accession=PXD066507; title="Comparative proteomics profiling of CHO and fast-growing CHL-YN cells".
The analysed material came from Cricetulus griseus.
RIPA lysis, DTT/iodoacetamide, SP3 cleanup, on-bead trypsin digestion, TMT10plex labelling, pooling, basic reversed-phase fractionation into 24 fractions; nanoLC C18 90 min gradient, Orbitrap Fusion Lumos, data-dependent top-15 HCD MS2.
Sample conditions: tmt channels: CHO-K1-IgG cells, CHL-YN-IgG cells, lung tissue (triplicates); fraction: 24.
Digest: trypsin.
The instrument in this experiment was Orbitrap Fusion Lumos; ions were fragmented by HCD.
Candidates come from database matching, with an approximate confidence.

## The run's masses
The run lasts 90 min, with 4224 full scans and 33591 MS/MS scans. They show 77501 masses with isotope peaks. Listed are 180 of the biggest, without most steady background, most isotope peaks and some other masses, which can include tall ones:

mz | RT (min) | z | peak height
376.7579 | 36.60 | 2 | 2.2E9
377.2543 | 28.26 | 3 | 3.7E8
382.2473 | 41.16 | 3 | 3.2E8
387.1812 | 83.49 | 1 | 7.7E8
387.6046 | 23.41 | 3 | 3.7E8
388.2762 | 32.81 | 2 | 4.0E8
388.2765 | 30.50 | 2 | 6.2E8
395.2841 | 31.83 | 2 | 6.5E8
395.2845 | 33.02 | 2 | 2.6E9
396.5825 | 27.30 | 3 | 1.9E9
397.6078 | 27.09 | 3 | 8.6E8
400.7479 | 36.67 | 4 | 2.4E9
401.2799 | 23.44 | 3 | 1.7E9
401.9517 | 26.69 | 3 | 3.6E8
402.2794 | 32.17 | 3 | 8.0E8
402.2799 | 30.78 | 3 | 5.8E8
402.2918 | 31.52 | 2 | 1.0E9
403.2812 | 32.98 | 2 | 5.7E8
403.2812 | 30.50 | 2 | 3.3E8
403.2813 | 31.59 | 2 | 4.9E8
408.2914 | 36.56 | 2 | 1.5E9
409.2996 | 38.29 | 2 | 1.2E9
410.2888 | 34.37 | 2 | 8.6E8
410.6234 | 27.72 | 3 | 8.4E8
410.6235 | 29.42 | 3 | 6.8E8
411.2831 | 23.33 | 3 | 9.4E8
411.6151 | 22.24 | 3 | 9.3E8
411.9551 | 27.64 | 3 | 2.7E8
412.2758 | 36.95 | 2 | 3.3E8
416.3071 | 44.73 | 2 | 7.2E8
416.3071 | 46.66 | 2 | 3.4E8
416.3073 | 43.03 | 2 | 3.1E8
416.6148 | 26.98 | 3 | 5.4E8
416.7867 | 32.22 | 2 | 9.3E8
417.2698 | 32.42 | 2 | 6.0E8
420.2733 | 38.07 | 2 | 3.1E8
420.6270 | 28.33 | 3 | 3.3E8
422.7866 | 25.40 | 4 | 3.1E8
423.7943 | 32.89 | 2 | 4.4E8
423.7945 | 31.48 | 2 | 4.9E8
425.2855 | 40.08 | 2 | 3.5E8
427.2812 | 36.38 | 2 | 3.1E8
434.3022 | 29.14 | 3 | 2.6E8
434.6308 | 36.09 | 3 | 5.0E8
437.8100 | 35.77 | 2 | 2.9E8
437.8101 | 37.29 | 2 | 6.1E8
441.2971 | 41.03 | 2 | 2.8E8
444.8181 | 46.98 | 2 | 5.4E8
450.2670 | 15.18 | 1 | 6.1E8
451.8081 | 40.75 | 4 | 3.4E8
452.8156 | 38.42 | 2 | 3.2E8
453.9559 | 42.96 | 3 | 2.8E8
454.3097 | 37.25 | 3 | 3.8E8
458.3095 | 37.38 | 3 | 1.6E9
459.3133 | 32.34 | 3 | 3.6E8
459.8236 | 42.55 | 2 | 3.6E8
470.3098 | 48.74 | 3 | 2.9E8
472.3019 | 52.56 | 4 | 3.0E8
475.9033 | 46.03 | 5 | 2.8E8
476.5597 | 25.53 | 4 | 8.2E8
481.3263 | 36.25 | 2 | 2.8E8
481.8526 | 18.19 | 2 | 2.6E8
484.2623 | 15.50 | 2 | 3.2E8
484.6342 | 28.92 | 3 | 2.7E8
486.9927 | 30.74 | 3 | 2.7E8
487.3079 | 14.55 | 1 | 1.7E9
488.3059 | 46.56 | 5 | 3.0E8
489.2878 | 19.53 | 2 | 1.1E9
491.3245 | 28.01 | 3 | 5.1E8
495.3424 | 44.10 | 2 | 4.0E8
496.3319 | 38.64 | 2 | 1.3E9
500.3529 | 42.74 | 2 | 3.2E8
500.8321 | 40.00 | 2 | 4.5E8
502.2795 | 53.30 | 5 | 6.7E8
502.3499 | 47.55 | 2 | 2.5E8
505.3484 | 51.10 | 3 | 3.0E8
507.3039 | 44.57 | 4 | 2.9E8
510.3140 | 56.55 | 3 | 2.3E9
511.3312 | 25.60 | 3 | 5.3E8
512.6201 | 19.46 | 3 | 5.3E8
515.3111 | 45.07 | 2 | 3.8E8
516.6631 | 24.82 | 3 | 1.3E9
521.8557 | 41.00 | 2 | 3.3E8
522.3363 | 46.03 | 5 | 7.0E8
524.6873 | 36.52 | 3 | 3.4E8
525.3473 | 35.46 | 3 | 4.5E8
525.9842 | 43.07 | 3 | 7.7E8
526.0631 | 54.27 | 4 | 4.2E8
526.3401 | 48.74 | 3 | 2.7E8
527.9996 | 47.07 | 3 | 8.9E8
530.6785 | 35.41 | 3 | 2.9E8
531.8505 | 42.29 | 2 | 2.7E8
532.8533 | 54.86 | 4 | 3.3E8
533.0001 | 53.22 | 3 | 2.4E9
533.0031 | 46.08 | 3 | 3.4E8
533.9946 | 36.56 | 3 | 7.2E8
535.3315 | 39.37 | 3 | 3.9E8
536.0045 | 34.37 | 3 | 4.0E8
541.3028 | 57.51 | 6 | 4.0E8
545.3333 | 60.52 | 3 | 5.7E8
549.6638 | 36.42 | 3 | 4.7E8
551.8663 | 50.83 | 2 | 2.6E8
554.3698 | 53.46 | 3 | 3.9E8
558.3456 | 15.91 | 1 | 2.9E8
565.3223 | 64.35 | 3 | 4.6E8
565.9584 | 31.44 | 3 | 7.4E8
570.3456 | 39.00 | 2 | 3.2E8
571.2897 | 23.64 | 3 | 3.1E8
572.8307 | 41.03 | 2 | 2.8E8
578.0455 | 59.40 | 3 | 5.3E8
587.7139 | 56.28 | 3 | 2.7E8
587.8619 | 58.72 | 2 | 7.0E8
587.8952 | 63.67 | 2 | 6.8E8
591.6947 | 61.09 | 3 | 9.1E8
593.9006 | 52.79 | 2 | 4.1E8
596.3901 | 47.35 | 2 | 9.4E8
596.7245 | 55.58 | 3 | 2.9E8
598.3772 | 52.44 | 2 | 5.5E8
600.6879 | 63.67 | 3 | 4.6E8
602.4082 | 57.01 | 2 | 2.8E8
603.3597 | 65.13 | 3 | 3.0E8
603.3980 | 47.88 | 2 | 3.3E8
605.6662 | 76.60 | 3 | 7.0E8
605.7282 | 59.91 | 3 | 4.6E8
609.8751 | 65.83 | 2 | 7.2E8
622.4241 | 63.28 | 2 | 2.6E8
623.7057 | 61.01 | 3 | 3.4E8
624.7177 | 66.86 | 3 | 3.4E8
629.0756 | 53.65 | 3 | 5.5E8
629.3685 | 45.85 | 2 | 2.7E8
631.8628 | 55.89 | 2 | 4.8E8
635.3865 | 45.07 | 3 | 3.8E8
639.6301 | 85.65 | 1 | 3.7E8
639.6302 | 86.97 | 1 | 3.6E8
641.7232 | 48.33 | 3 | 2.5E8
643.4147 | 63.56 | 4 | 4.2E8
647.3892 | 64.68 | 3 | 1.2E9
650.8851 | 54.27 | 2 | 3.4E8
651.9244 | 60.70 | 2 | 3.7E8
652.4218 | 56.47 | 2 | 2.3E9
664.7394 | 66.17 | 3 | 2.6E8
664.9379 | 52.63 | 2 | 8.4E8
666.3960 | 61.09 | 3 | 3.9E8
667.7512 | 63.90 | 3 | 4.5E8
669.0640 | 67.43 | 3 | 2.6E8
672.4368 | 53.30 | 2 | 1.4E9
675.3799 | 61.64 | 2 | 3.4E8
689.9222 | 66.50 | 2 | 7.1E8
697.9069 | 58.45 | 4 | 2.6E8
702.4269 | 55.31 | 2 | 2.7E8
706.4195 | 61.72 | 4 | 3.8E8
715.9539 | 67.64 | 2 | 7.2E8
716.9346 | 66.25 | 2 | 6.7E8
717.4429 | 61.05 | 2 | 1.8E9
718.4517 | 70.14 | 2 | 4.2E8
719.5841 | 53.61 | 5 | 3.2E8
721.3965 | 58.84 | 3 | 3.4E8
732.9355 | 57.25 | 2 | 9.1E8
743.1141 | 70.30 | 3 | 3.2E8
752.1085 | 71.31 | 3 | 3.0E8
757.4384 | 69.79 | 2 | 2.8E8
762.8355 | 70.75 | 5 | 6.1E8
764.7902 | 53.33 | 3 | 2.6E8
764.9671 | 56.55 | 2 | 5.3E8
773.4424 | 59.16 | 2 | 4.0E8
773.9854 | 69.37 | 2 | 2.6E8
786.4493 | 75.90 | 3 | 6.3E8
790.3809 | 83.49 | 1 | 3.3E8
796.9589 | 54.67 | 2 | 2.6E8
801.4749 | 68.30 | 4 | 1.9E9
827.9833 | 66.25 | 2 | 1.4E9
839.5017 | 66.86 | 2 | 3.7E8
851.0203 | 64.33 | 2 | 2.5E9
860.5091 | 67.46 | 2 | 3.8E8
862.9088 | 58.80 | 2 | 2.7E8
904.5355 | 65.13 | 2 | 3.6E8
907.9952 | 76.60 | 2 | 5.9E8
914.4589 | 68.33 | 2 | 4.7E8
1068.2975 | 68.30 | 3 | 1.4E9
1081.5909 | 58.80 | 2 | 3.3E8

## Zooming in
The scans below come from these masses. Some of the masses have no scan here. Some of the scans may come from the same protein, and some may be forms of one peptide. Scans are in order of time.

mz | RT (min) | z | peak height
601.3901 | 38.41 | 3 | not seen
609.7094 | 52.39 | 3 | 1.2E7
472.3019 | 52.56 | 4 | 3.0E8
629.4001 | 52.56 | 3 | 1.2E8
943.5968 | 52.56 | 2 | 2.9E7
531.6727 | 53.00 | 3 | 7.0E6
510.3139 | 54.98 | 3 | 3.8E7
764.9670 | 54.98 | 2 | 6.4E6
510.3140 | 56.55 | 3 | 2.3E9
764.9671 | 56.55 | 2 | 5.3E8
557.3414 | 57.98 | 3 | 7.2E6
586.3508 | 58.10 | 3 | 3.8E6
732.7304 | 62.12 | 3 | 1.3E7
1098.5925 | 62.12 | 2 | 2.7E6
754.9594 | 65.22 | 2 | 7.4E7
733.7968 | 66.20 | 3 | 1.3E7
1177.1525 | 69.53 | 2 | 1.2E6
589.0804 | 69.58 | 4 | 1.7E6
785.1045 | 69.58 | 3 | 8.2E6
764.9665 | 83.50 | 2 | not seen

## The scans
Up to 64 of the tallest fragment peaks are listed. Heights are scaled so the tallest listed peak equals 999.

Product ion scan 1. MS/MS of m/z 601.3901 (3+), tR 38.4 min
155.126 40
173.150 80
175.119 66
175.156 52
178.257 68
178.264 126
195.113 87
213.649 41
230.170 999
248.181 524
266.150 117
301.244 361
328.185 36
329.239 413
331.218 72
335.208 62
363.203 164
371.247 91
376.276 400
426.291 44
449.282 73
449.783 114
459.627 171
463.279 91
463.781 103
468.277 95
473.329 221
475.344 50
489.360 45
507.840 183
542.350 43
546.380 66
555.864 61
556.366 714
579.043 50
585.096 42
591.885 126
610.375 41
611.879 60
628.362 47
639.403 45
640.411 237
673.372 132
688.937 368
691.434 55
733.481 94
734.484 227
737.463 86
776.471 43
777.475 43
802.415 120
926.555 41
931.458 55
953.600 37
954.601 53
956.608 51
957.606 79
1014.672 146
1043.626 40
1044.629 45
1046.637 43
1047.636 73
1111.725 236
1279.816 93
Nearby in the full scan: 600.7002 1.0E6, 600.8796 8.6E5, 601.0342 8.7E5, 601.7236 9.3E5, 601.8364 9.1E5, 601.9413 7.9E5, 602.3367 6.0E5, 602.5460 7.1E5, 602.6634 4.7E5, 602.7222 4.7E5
Proposed peptide: [TMT6plex]-VPPPAPPSK[TMT6plex]PK[TMT6plex] - 99%
Source protein: SH3 and PX domain-containing protein 2A (Sh3pxd2a, A0A8C2QLR4)
Annotation: y1 (376.276); y2 (473.329); y5 (1014.672); y5++ (507.840); y6 (1111.725); y6++ (556.366); y7++ (591.885); y8 (1279.816); y8++ (640.411); y9++ (688.937); y9+++ (459.627); y10++ (737.463); b1 (329.239); b2 (426.291); b5 (691.434); a1 (301.244); internal PP (195.113); internal PPA (266.150); internal PPPA (363.203); internal PSK[TMT6plex] (542.350); internal PPSK[TMT6plex] (639.403); intact tag (230.170)

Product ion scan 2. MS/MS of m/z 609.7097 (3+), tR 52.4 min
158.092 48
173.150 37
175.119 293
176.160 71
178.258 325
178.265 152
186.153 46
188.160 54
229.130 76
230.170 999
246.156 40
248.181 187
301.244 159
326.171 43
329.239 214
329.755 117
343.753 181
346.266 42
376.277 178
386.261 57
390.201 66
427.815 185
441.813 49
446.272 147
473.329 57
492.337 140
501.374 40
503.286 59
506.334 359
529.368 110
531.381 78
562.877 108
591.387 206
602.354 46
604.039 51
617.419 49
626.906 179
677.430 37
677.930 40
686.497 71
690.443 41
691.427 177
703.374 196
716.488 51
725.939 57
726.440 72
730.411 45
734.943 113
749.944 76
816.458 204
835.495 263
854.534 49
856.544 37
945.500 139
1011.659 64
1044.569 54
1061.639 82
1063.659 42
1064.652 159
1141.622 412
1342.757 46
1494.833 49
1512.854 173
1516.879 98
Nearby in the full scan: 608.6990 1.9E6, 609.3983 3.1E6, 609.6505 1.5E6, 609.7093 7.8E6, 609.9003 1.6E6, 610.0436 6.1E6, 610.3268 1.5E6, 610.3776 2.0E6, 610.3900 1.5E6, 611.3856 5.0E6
Proposed peptide: [TMT6plex]-VK[TMT6plex]PVEIGAESLAR - 99%
Source protein: Olfactory receptor 52Z1-like protein (H671_3g10101, A0A061I7G5)
Annotation: y1 (175.119); y2 (246.156); y4 (446.272); y7 (703.374); y8 (816.458); y9 (945.500); y10 (1044.569); y11 (1141.622); y12++ (749.944); b1 (329.239); b2 (686.497); b2++ (343.753); b4++ (441.813); b5 (1011.659); b5++ (506.334); b6++ (562.877); b7++ (591.387); b8++ (626.906); b9++ (691.427); b10++ (734.943); y1-NH3 (158.092); y2-NH3 (229.130); b10-H2O++ (725.939); a1 (301.244); precursor-NH3+++ (604.039); internal PVE (326.171); intact tag (230.170); b10-H2O++ iso1 (726.440)

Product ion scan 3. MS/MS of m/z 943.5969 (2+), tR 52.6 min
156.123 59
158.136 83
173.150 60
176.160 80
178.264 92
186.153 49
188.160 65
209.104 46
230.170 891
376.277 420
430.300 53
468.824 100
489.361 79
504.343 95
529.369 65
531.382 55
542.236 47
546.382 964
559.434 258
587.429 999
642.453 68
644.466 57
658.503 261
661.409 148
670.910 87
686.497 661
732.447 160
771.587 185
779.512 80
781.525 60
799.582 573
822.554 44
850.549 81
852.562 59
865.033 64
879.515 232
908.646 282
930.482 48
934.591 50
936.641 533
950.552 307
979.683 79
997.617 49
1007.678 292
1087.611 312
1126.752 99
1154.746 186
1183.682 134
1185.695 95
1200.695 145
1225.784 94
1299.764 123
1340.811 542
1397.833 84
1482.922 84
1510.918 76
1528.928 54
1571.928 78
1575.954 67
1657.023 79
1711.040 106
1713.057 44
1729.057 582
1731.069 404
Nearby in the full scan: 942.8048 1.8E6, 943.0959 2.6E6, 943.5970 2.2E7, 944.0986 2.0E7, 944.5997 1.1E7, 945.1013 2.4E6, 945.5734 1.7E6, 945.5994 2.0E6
Proposed peptide: [TMT6plex]-K[TMT6plex]VIHAFADGLK[TMT6plex] - 99%
Source protein: Olfactory receptor 52Z1-like protein (H671_3g10101, A0A061I7G5)
Annotation: y1 (376.277); y2 (489.361); y3 (546.382); y4 (661.409); y5 (732.447); y6 (879.515); y7 (950.552); y8 (1087.611); y9 (1200.695); y10 (1299.764); b1 (587.429); b2 (686.497); b3 (799.582); b4 (936.641); b5 (1007.678); b5++ (504.343); b6 (1154.746); b7 (1225.784); b8 (1340.811); b8++ (670.910); b9 (1397.833); b10 (1510.918); a1 (559.434); a2 (658.503); a3 (771.587); a4 (908.646); a5 (979.683); a6 (1126.752); a10 (1482.922); precursor-H2O++ (934.591); internal HA (209.104); intact tag (230.170)

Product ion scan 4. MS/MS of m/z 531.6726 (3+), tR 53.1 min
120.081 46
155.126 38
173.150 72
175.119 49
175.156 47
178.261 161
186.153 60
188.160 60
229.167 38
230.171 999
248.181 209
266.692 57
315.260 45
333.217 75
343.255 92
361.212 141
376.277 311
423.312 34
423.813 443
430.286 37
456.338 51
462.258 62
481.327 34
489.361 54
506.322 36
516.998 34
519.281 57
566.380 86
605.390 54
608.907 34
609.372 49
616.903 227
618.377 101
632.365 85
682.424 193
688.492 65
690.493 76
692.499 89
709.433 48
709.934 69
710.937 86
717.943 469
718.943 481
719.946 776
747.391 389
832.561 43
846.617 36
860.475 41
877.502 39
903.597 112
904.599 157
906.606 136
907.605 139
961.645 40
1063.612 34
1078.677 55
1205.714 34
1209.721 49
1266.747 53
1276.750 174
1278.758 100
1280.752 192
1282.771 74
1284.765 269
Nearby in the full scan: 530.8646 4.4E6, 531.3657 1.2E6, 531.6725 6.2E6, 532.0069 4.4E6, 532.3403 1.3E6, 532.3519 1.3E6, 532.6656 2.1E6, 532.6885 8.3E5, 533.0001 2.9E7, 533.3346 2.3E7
Proposed peptide: [TMT6plex]-MTGLDLK[TMT6plex]K[TMT6plex] - 99%
Source protein: 28S ribosomal protein S22, mitochondrial (Mrps22, G3GSW2)
Annotation: y1 (376.277); y3 (846.617); y3++ (423.813); y4 (961.645); y4++ (481.327); y6++ (566.380); y7++ (616.903); b1 (361.212); b2 (462.258); b3 (519.281); b4 (632.365); b5 (747.391); b6 (860.475); b7++ (609.372); a1 (333.217); intact tag (230.171)

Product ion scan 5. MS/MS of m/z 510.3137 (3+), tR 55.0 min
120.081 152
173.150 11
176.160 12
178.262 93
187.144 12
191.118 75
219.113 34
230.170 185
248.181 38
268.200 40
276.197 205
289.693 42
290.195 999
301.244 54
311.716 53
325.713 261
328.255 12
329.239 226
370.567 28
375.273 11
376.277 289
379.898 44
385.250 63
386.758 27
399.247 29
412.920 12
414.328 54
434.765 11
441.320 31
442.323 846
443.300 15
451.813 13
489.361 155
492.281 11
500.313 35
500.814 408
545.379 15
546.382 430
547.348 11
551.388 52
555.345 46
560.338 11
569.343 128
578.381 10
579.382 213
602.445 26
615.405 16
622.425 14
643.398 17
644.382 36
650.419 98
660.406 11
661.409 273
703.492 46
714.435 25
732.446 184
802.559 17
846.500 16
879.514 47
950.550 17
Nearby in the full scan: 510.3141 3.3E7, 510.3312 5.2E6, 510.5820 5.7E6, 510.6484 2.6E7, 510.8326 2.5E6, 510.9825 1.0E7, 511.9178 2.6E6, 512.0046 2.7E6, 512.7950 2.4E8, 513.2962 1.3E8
Relative to scan 3, this peptide measures about 357.26 Da lighter. The peaks in common include scan 3's y1, y2, y3, y4, y5, y6 and y7. Shifted by that mass, divided by the ion's charge: scan 3's b2 to 329.239 (b1 here), b3 to 442.323 (b2 here), b4 to 579.382 (b3 here), b5 to 650.419 (b4 here), b5++ to 325.713 (b4++ here).
Proposed peptide: [TMT6plex]-VIHAFADGLK[TMT6plex] - 99%
Source protein: Olfactory receptor 52Z1-like protein (H671_3g10101, A0A061I7G5)
Annotation: y1 (376.277); y2 (489.361); y3 (546.382); y4 (661.409); y5 (732.446); y6 (879.514); y7 (950.550); b1 (329.239); b2 (442.323); b3 (579.382); b3++ (290.195); b4 (650.419); b4++ (325.713); b5++ (399.247); b6++ (434.765); b7++ (492.281); y4-H2O (643.398); y4-NH3 (644.382); y5-H2O (714.435); a1 (301.244); a2 (414.328); a3 (551.388); a4 (622.425); internal AF-CO (191.118); internal AF (219.113); immonium F (120.081); intact tag (230.170)

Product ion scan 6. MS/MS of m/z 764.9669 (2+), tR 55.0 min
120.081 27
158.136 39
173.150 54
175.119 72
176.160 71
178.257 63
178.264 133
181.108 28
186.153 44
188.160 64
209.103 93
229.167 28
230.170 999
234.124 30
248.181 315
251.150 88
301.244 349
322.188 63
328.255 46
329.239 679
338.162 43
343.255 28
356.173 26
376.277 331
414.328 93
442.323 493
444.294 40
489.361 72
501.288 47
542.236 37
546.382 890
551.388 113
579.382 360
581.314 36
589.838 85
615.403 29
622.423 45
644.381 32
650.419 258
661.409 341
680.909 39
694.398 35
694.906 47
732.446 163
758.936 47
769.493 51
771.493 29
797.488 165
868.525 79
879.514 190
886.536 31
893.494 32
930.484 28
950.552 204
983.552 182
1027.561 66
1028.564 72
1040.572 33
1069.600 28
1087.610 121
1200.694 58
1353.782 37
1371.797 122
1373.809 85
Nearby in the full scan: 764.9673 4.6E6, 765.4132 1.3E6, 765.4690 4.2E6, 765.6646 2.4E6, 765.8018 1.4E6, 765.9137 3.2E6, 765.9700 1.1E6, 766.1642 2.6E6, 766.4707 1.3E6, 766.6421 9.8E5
The same neutral mass as scan 5, in a different charge state and at about the same time. Shared peaks include that scan's b4, y1, y2, y3, y4, y5, y6 and y7.
Proposed peptide: [TMT6plex]-VIHAFADGLK[TMT6plex] - 99%
Source protein: Olfactory receptor 52Z1-like protein (H671_3g10101, A0A061I7G5)
Annotation: y1 (376.277); y2 (489.361); y3 (546.382); y4 (661.409); y5 (732.446); y6 (879.514); y7 (950.552); y8 (1087.610); y9 (1200.694); b1 (329.239); b2 (442.323); b3 (579.382); b4 (650.419); b5 (797.488); b6 (868.525); b7 (983.552); b8 (1040.572); y4-NH3 (644.381); y8-H2O (1069.600); a1 (301.244); a2 (414.328); a3 (551.388); a4 (622.423); a5 (769.493); internal HA-CO (181.108); internal HA (209.103); internal IH (251.150); internal IHA (322.188); internal HAF (356.173); immonium F (120.081); intact tag (230.170)

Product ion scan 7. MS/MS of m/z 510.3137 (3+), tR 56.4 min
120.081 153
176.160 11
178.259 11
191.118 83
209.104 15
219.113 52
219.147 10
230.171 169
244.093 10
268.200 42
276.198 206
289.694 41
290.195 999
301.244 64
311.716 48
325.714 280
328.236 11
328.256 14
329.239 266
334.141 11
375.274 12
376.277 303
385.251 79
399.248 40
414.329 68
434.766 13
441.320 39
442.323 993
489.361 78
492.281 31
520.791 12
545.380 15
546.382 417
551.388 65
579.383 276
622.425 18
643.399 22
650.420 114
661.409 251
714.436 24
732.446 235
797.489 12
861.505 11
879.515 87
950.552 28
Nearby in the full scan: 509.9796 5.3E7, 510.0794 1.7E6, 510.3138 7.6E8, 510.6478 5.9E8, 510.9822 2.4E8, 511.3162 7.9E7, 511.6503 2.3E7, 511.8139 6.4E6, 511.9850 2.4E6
The same precursor as scan 5. The peaks in common include scan 5's b7++, y1, y2, y3, y4, y5, y6 and y7.
Proposed peptide: [TMT6plex]-VIHAFADGLK[TMT6plex] - 99%
Source protein: Olfactory receptor 52Z1-like protein (H671_3g10101, A0A061I7G5)
Annotation: y1 (376.277); y2 (489.361); y3 (546.382); y4 (661.409); y5 (732.446); y6 (879.515); y7 (950.552); b1 (329.239); b2 (442.323); b3 (579.383); b3++ (290.195); b4 (650.420); b4++ (325.714); b5 (797.489); b5++ (399.248); b6++ (434.766); b7++ (492.281); b8++ (520.791); y4-H2O (643.399); y5-H2O (714.436); y6-H2O (861.505); a1 (301.244); a2 (414.329); a3 (551.388); a4 (622.425); internal AF-CO (191.118); internal HA (209.104); internal AF (219.113); internal ADG (244.093); internal FAD (334.141); immonium F (120.081); intact tag (230.171)

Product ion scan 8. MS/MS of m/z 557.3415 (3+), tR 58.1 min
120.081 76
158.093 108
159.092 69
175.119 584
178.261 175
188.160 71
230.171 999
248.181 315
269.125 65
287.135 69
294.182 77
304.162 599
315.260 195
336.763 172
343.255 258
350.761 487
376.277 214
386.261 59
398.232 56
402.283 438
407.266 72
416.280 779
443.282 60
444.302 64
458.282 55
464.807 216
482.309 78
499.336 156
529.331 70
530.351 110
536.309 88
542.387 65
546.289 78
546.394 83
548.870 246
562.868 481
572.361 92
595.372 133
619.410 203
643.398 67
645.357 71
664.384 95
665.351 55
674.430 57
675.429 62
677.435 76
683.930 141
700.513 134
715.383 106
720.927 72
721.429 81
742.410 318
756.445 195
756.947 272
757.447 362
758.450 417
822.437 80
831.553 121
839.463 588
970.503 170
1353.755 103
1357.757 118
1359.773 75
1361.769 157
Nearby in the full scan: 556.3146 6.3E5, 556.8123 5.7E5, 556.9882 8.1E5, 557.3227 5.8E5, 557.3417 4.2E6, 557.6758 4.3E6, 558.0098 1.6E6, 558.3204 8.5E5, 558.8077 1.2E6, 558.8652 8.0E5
Proposed peptide: [TMT6plex]-LK[TMT6plex]MPPVLEER - 99%
Source protein: 28S ribosomal protein S22, mitochondrial (Mrps22, G3GSW2)
Annotation: y1 (175.119); y2 (304.162); y4 (546.289); y5 (645.357); y6 (742.410); y7 (839.463); y8 (970.503); y9++ (664.384); b1 (343.255); b2 (700.513); b2++ (350.761); b3 (831.553); b3++ (416.280); b4++ (464.807); b6++ (562.868); b7++ (619.410); b8++ (683.930); y1-NH3 (158.093); y2-NH3 (287.135); y7-NH3 (822.437); a1 (315.260); internal PPV (294.182); internal PPVL (407.266); internal PPVLE (536.309); internal PPVLEE (665.351); intact tag (230.171)

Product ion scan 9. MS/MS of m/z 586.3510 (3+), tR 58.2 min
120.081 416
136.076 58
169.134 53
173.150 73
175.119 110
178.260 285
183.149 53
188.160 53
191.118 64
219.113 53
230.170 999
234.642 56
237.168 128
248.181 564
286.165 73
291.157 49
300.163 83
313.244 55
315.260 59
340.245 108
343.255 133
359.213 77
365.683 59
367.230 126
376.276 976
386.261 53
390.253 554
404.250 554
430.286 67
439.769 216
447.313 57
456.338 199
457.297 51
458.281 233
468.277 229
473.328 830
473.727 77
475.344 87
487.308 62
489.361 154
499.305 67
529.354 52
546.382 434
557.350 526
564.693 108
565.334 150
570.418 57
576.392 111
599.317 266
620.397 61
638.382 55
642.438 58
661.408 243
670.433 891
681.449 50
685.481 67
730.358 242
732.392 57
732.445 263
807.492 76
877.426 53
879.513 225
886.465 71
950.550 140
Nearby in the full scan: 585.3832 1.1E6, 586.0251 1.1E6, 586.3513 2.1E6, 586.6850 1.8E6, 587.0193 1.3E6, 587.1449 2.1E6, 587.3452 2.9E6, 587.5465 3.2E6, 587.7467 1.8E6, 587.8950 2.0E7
Compared with scan 3, this peptide measures about 129.15 Da lighter. Recurring here: scan 3's y1, y2, y3, y4, y5, y6 and y7. Moved by the same mass, divided by the ion's charge: scan 3's b1 to 458.281, b2 to 557.350, b3 to 670.433, b4 to 807.492, b5++ to 439.769.
Proposed peptide: [TMT6plex]-K[Succinyl]VIHAFADGLK[TMT6plex] - 90%
Source protein: Olfactory receptor 52Z1-like protein (H671_3g10101, A0A061I7G5)
Annotation: y1 (376.276); y2 (489.361); y3 (546.382); y4 (661.408); y5 (732.445); y6 (879.513); y7 (950.550); b1 (458.281); b2 (557.350); b3 (670.433); b4 (807.492); b4++ (404.250); b5++ (439.769); a1 (430.286); a2 (529.354); a3 (642.438); internal AF-CO (191.118); internal AF (219.113); immonium F (120.081); intact tag (230.170)

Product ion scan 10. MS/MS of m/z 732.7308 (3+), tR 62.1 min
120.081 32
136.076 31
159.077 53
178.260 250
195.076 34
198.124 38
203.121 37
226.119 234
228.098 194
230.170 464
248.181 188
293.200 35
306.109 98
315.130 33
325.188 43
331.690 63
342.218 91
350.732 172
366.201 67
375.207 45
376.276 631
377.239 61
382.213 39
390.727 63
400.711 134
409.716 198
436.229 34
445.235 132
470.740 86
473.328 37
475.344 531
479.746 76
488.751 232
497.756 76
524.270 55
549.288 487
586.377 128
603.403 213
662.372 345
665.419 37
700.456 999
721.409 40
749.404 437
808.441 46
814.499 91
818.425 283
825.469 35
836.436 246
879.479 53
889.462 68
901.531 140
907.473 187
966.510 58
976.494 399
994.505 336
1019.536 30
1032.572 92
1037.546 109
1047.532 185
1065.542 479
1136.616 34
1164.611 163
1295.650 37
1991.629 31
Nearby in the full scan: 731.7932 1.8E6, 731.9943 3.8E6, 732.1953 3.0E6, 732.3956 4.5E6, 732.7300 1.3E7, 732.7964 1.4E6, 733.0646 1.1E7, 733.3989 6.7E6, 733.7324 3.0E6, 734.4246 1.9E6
Proposed peptide: [TMT6plex]-FGDLSSASAVMSNPQVK[TMT6plex] - 99%
Source protein: Olfactory receptor 52Z1-like protein (H671_3g10101, A0A061I7G5)
Annotation: y1 (376.276); y2 (475.344); y3 (603.403); y4 (700.456); y4++ (350.732); y5 (814.499); y6 (901.531); y7 (1032.572); b1 (377.239); b3 (549.288); b4 (662.372); b5 (749.404); b6 (836.436); b7 (907.473); b8 (994.505); b9 (1065.542); b10 (1164.611); b11 (1295.650); y3-NH3 (586.377); y4-NH3++ (342.218); b6-H2O (818.425); b7-H2O (889.462); b8-H2O (976.494); b9-H2O (1047.532); a5 (721.409); a6 (808.441); a7 (879.479); a8 (966.510); a9 (1037.546); a10 (1136.616); internal SA (159.077); internal PQ-CO (198.124); internal PQ (226.119); internal PQV (325.188); immonium F (120.081); intact tag (230.170)

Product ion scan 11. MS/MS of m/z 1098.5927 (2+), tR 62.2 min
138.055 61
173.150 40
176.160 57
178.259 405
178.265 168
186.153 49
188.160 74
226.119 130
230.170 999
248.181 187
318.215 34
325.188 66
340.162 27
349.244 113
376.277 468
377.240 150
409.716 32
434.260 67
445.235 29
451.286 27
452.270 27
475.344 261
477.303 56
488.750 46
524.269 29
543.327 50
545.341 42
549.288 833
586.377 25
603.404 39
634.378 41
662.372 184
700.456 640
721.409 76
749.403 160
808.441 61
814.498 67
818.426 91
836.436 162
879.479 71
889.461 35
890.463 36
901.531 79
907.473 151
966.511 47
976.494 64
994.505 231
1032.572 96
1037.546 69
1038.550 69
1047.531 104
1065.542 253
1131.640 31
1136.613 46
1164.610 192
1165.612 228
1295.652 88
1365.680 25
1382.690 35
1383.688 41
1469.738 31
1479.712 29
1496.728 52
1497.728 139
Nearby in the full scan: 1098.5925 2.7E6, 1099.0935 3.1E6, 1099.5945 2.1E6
The same neutral mass as scan 10, in a different charge state and at about the same time. Shared peaks include that scan's b11, y1, y2, y3, y4, y5, y6 and y7.
Proposed peptide: [TMT6plex]-FGDLSSASAVMSNPQVK[TMT6plex] - 99%
Source protein: Olfactory receptor 52Z1-like protein (H671_3g10101, A0A061I7G5)
Annotation: y1 (376.277); y2 (475.344); y3 (603.404); y4 (700.456); y5 (814.498); y6 (901.531); y7 (1032.572); y8 (1131.640); b1 (377.240); b2 (434.260); b3 (549.288); b4 (662.372); b5 (749.403); b6 (836.436); b7 (907.473); b8 (994.505); b9 (1065.542); b10 (1164.610); b11 (1295.652); b12 (1382.690); b13 (1496.728); y3-NH3 (586.377); b6-H2O (818.426); b7-H2O (889.461); b8-H2O (976.494); b9-H2O (1047.531); b13-NH3 (1479.712); a1 (349.244); a4 (634.378); a5 (721.409); a6 (808.441); a7 (879.479); a8 (966.511); a9 (1037.546); a10 (1136.613); internal PQ (226.119); internal PQV (325.188); internal NPQ (340.162); intact tag (230.170); b7-H2O iso1 (890.463); a9 iso1 (1038.550); b10 iso1 (1165.612); b12 iso1 (1383.688)

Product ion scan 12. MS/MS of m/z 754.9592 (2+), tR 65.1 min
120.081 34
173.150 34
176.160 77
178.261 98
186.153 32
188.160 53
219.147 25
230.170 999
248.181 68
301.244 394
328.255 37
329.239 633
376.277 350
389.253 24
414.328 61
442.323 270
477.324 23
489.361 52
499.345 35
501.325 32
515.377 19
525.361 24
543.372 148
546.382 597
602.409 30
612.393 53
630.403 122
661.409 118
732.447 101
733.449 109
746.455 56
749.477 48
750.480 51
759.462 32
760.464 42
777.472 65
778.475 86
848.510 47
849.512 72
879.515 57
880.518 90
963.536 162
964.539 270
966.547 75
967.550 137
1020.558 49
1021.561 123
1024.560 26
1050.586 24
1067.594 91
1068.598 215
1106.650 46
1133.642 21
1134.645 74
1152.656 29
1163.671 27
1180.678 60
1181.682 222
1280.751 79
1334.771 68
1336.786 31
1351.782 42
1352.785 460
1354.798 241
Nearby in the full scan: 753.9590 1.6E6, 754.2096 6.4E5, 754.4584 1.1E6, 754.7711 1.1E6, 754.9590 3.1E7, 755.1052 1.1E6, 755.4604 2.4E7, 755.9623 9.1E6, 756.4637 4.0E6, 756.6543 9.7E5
Proposed peptide: [TMT6plex]-VITSFADGLK[TMT6plex] - 99%
Source protein: Olfactory receptor 52Z1-like protein (H671_3g10101, A0A061I7G5)
Annotation: y1 (376.277); y2 (489.361); y3 (546.382); y4 (661.409); y5 (732.447); y6 (879.515); y7 (966.547); y8 (1067.594); y9 (1180.678); b1 (329.239); b2 (442.323); b3 (543.372); b4 (630.403); b5 (777.472); b6 (848.510); b7 (963.536); b8 (1020.558); b9 (1133.642); b3-H2O (525.361); b4-H2O (612.393); b5-H2O (759.462); a1 (301.244); a2 (414.328); a3 (515.377); a4 (602.409); a5 (749.477); immonium F (120.081); intact tag (230.170)

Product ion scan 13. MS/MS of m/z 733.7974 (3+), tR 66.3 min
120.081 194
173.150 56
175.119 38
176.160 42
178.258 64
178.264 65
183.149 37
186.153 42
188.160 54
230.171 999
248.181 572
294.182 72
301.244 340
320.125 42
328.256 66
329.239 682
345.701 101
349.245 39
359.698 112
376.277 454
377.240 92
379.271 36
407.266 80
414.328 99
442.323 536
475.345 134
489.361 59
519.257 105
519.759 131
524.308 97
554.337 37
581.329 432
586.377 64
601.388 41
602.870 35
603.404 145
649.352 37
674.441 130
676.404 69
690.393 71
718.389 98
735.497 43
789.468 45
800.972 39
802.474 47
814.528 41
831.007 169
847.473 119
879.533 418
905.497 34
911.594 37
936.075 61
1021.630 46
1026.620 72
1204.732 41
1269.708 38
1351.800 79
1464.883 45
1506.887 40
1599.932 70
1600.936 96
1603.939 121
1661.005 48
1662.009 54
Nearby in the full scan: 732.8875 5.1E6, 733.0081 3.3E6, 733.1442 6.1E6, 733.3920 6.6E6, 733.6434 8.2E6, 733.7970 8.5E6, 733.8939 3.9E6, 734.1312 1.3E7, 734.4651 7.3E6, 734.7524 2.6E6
Proposed peptide: [TMT6plex]-VLPPVIFK[TMT6plex]DENLK[TMT6plex] - 99%
Source protein: 28S ribosomal protein S22, mitochondrial (Mrps22, G3GSW2)
Annotation: y1 (376.277); y2 (489.361); y3 (603.404); y5 (847.473); y6 (1204.732); y6++ (602.870); y7 (1351.800); y7++ (676.404); y8 (1464.883); y10 (1661.005); y10++ (831.007); y10+++ (554.337); y11++ (879.533); y12++ (936.075); b1 (329.239); b2 (442.323); b5 (735.497); y3-NH3 (586.377); a1 (301.244); a2 (414.328); internal PPV (294.182); internal LPPV (407.266); internal PPVIFK[TMT6plex] (911.594); immonium F (120.081); intact tag (230.171); y10 iso1 (1662.009)

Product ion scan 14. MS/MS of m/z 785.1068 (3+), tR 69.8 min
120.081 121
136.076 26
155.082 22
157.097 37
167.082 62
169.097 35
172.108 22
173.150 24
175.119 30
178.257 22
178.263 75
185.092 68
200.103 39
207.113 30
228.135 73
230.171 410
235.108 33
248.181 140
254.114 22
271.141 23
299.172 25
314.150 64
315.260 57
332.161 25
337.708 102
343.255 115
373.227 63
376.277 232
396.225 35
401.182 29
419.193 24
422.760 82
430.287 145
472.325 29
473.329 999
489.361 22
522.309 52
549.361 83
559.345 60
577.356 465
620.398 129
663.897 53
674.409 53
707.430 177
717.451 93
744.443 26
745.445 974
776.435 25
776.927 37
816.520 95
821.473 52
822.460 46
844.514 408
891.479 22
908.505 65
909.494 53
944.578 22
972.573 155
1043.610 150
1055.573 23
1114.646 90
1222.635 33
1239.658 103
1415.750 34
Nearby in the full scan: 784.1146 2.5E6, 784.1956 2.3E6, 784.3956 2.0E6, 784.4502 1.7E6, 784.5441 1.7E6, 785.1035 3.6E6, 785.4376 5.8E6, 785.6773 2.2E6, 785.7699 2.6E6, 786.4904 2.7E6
Proposed peptide: [TMT6plex]-ISFPAVQAAPSFSNSFPK[TMT6plex] - 99%
Source protein: Tryptophan--tRNA ligase, cytoplasmic (Wars1, A0A8C2MNR7)
Annotation: y1 (376.277); y2 (473.329); y3 (620.398); y4 (707.430); y5 (821.473); y6 (908.505); y7 (1055.573); y9 (1239.658); b1 (343.255); b2 (430.287); b3 (577.356); b4 (674.409); b5 (745.445); b6 (844.514); b7 (972.573); b8 (1043.610); b9 (1114.646); y6-NH3 (891.479); y9-NH3 (1222.635); b3-H2O (559.345); a1 (315.260); a3 (549.361); a5 (717.451); a6 (816.520); a7 (944.578); internal PS-CO (157.097); internal PS-H2O (167.082); internal PA (169.097); internal QA-CO (172.108); internal PS (185.092); internal QA (200.103); internal SF-CO (207.113); internal VQ (228.135); internal SF (235.108); internal QAA (271.141); internal AVQ (299.172); internal SFP-H2O (314.150); internal SFP (332.161); internal PAVQ (396.225); internal PSFS (419.193); immonium F (120.081); intact tag (230.171)

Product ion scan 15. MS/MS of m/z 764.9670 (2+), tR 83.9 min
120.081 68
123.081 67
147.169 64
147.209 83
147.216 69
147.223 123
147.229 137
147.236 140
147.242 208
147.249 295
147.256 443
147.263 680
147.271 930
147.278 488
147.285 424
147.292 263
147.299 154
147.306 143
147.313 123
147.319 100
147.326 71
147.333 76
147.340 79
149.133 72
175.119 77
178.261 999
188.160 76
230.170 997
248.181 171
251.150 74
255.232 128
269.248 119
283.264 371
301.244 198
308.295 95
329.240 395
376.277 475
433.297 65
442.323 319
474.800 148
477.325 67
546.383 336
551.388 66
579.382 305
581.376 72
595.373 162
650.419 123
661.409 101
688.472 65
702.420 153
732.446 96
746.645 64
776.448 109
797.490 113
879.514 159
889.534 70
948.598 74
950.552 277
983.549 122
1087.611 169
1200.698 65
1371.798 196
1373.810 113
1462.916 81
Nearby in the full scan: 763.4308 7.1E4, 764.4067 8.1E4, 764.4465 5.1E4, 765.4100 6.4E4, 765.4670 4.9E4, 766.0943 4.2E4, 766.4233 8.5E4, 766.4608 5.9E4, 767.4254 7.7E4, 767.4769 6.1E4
Same neutral mass as scan 5, at another charge, but 29 min later. Recurring here: scan 5's b3, b4, y1, y3, y4, y5, y6 and y7.
Proposed peptide: [TMT6plex]-VIHAFADGLK[TMT6plex] - 99%
Source protein: Olfactory receptor 52Z1-like protein (H671_3g10101, A0A061I7G5)
Annotation: y1 (376.277); y3 (546.383); y4 (661.409); y5 (732.446); y6 (879.514); y7 (950.552); y8 (1087.611); y9 (1200.698); b1 (329.240); b2 (442.323); b3 (579.382); b4 (650.419); b5 (797.490); b7 (983.549); a1 (301.244); a3 (551.388); immonium F (120.081); intact tag (230.170)

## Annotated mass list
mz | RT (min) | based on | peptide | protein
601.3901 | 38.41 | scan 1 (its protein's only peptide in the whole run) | [TMT6plex]-VPPPAPPSK[TMT6plex]PK[TMT6plex] | Sh3pxd2a (rests on one peptide)
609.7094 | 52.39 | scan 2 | [TMT6plex]-VK[TMT6plex]PVEIGAESLAR | Olfactory receptor 52Z1-like protein (A0A061I7G5)
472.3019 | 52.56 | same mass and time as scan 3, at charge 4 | [TMT6plex]-K[TMT6plex]VIHAFADGLK[TMT6plex] | Olfactory receptor 52Z1-like protein (A0A061I7G5)
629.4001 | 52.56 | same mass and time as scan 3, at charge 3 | [TMT6plex]-K[TMT6plex]VIHAFADGLK[TMT6plex] | Olfactory receptor 52Z1-like protein (A0A061I7G5)
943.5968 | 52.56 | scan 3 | [TMT6plex]-K[TMT6plex]VIHAFADGLK[TMT6plex] | Olfactory receptor 52Z1-like protein (A0A061I7G5)
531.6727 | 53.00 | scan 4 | [TMT6plex]-MTGLDLK[TMT6plex]K[TMT6plex] | Mrps22
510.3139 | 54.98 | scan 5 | [TMT6plex]-VIHAFADGLK[TMT6plex] | Olfactory receptor 52Z1-like protein (A0A061I7G5)
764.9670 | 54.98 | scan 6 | [TMT6plex]-VIHAFADGLK[TMT6plex] | Olfactory receptor 52Z1-like protein (A0A061I7G5)
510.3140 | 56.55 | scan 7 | [TMT6plex]-VIHAFADGLK[TMT6plex] | Olfactory receptor 52Z1-like protein (A0A061I7G5)
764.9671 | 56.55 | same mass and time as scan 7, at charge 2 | [TMT6plex]-VIHAFADGLK[TMT6plex] | Olfactory receptor 52Z1-like protein (A0A061I7G5)
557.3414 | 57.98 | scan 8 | [TMT6plex]-LK[TMT6plex]MPPVLEER | Mrps22
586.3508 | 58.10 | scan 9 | [TMT6plex]-K[Succinyl]VIHAFADGLK[TMT6plex] | Olfactory receptor 52Z1-like protein (A0A061I7G5)
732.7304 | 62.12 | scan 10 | [TMT6plex]-FGDLSSASAVMSNPQVK[TMT6plex] | Olfactory receptor 52Z1-like protein (A0A061I7G5)
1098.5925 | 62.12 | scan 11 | [TMT6plex]-FGDLSSASAVMSNPQVK[TMT6plex] | Olfactory receptor 52Z1-like protein (A0A061I7G5)
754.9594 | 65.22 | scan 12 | [TMT6plex]-VITSFADGLK[TMT6plex] | Olfactory receptor 52Z1-like protein (A0A061I7G5)
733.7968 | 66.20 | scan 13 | [TMT6plex]-VLPPVIFK[TMT6plex]DENLK[TMT6plex] | Mrps22
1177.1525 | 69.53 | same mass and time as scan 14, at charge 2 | [TMT6plex]-ISFPAVQAAPSFSNSFPK[TMT6plex] | Wars1
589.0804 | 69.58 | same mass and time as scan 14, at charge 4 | [TMT6plex]-ISFPAVQAAPSFSNSFPK[TMT6plex] | Wars1
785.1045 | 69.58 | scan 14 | [TMT6plex]-ISFPAVQAAPSFSNSFPK[TMT6plex] | Wars1
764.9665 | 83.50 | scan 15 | [TMT6plex]-VIHAFADGLK[TMT6plex] | Olfactory receptor 52Z1-like protein (A0A061I7G5)

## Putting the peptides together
- Scans 2, 3, 5, 6, 7, 9, 10, 11, 12 and 15: 5 peptides of Olfactory receptor 52Z1-like protein (H671_3g10101, A0A061I7G5). These scans cover residues 67-77, 169-181, 196-212 and 218-227 of its 706 residues.
- Scans 4, 8 and 13: 3 peptides of 28S ribosomal protein S22, mitochondrial (Mrps22, G3GSW2). These scans cover residues 81-88, 125-134 and 203-215 of its 359 residues.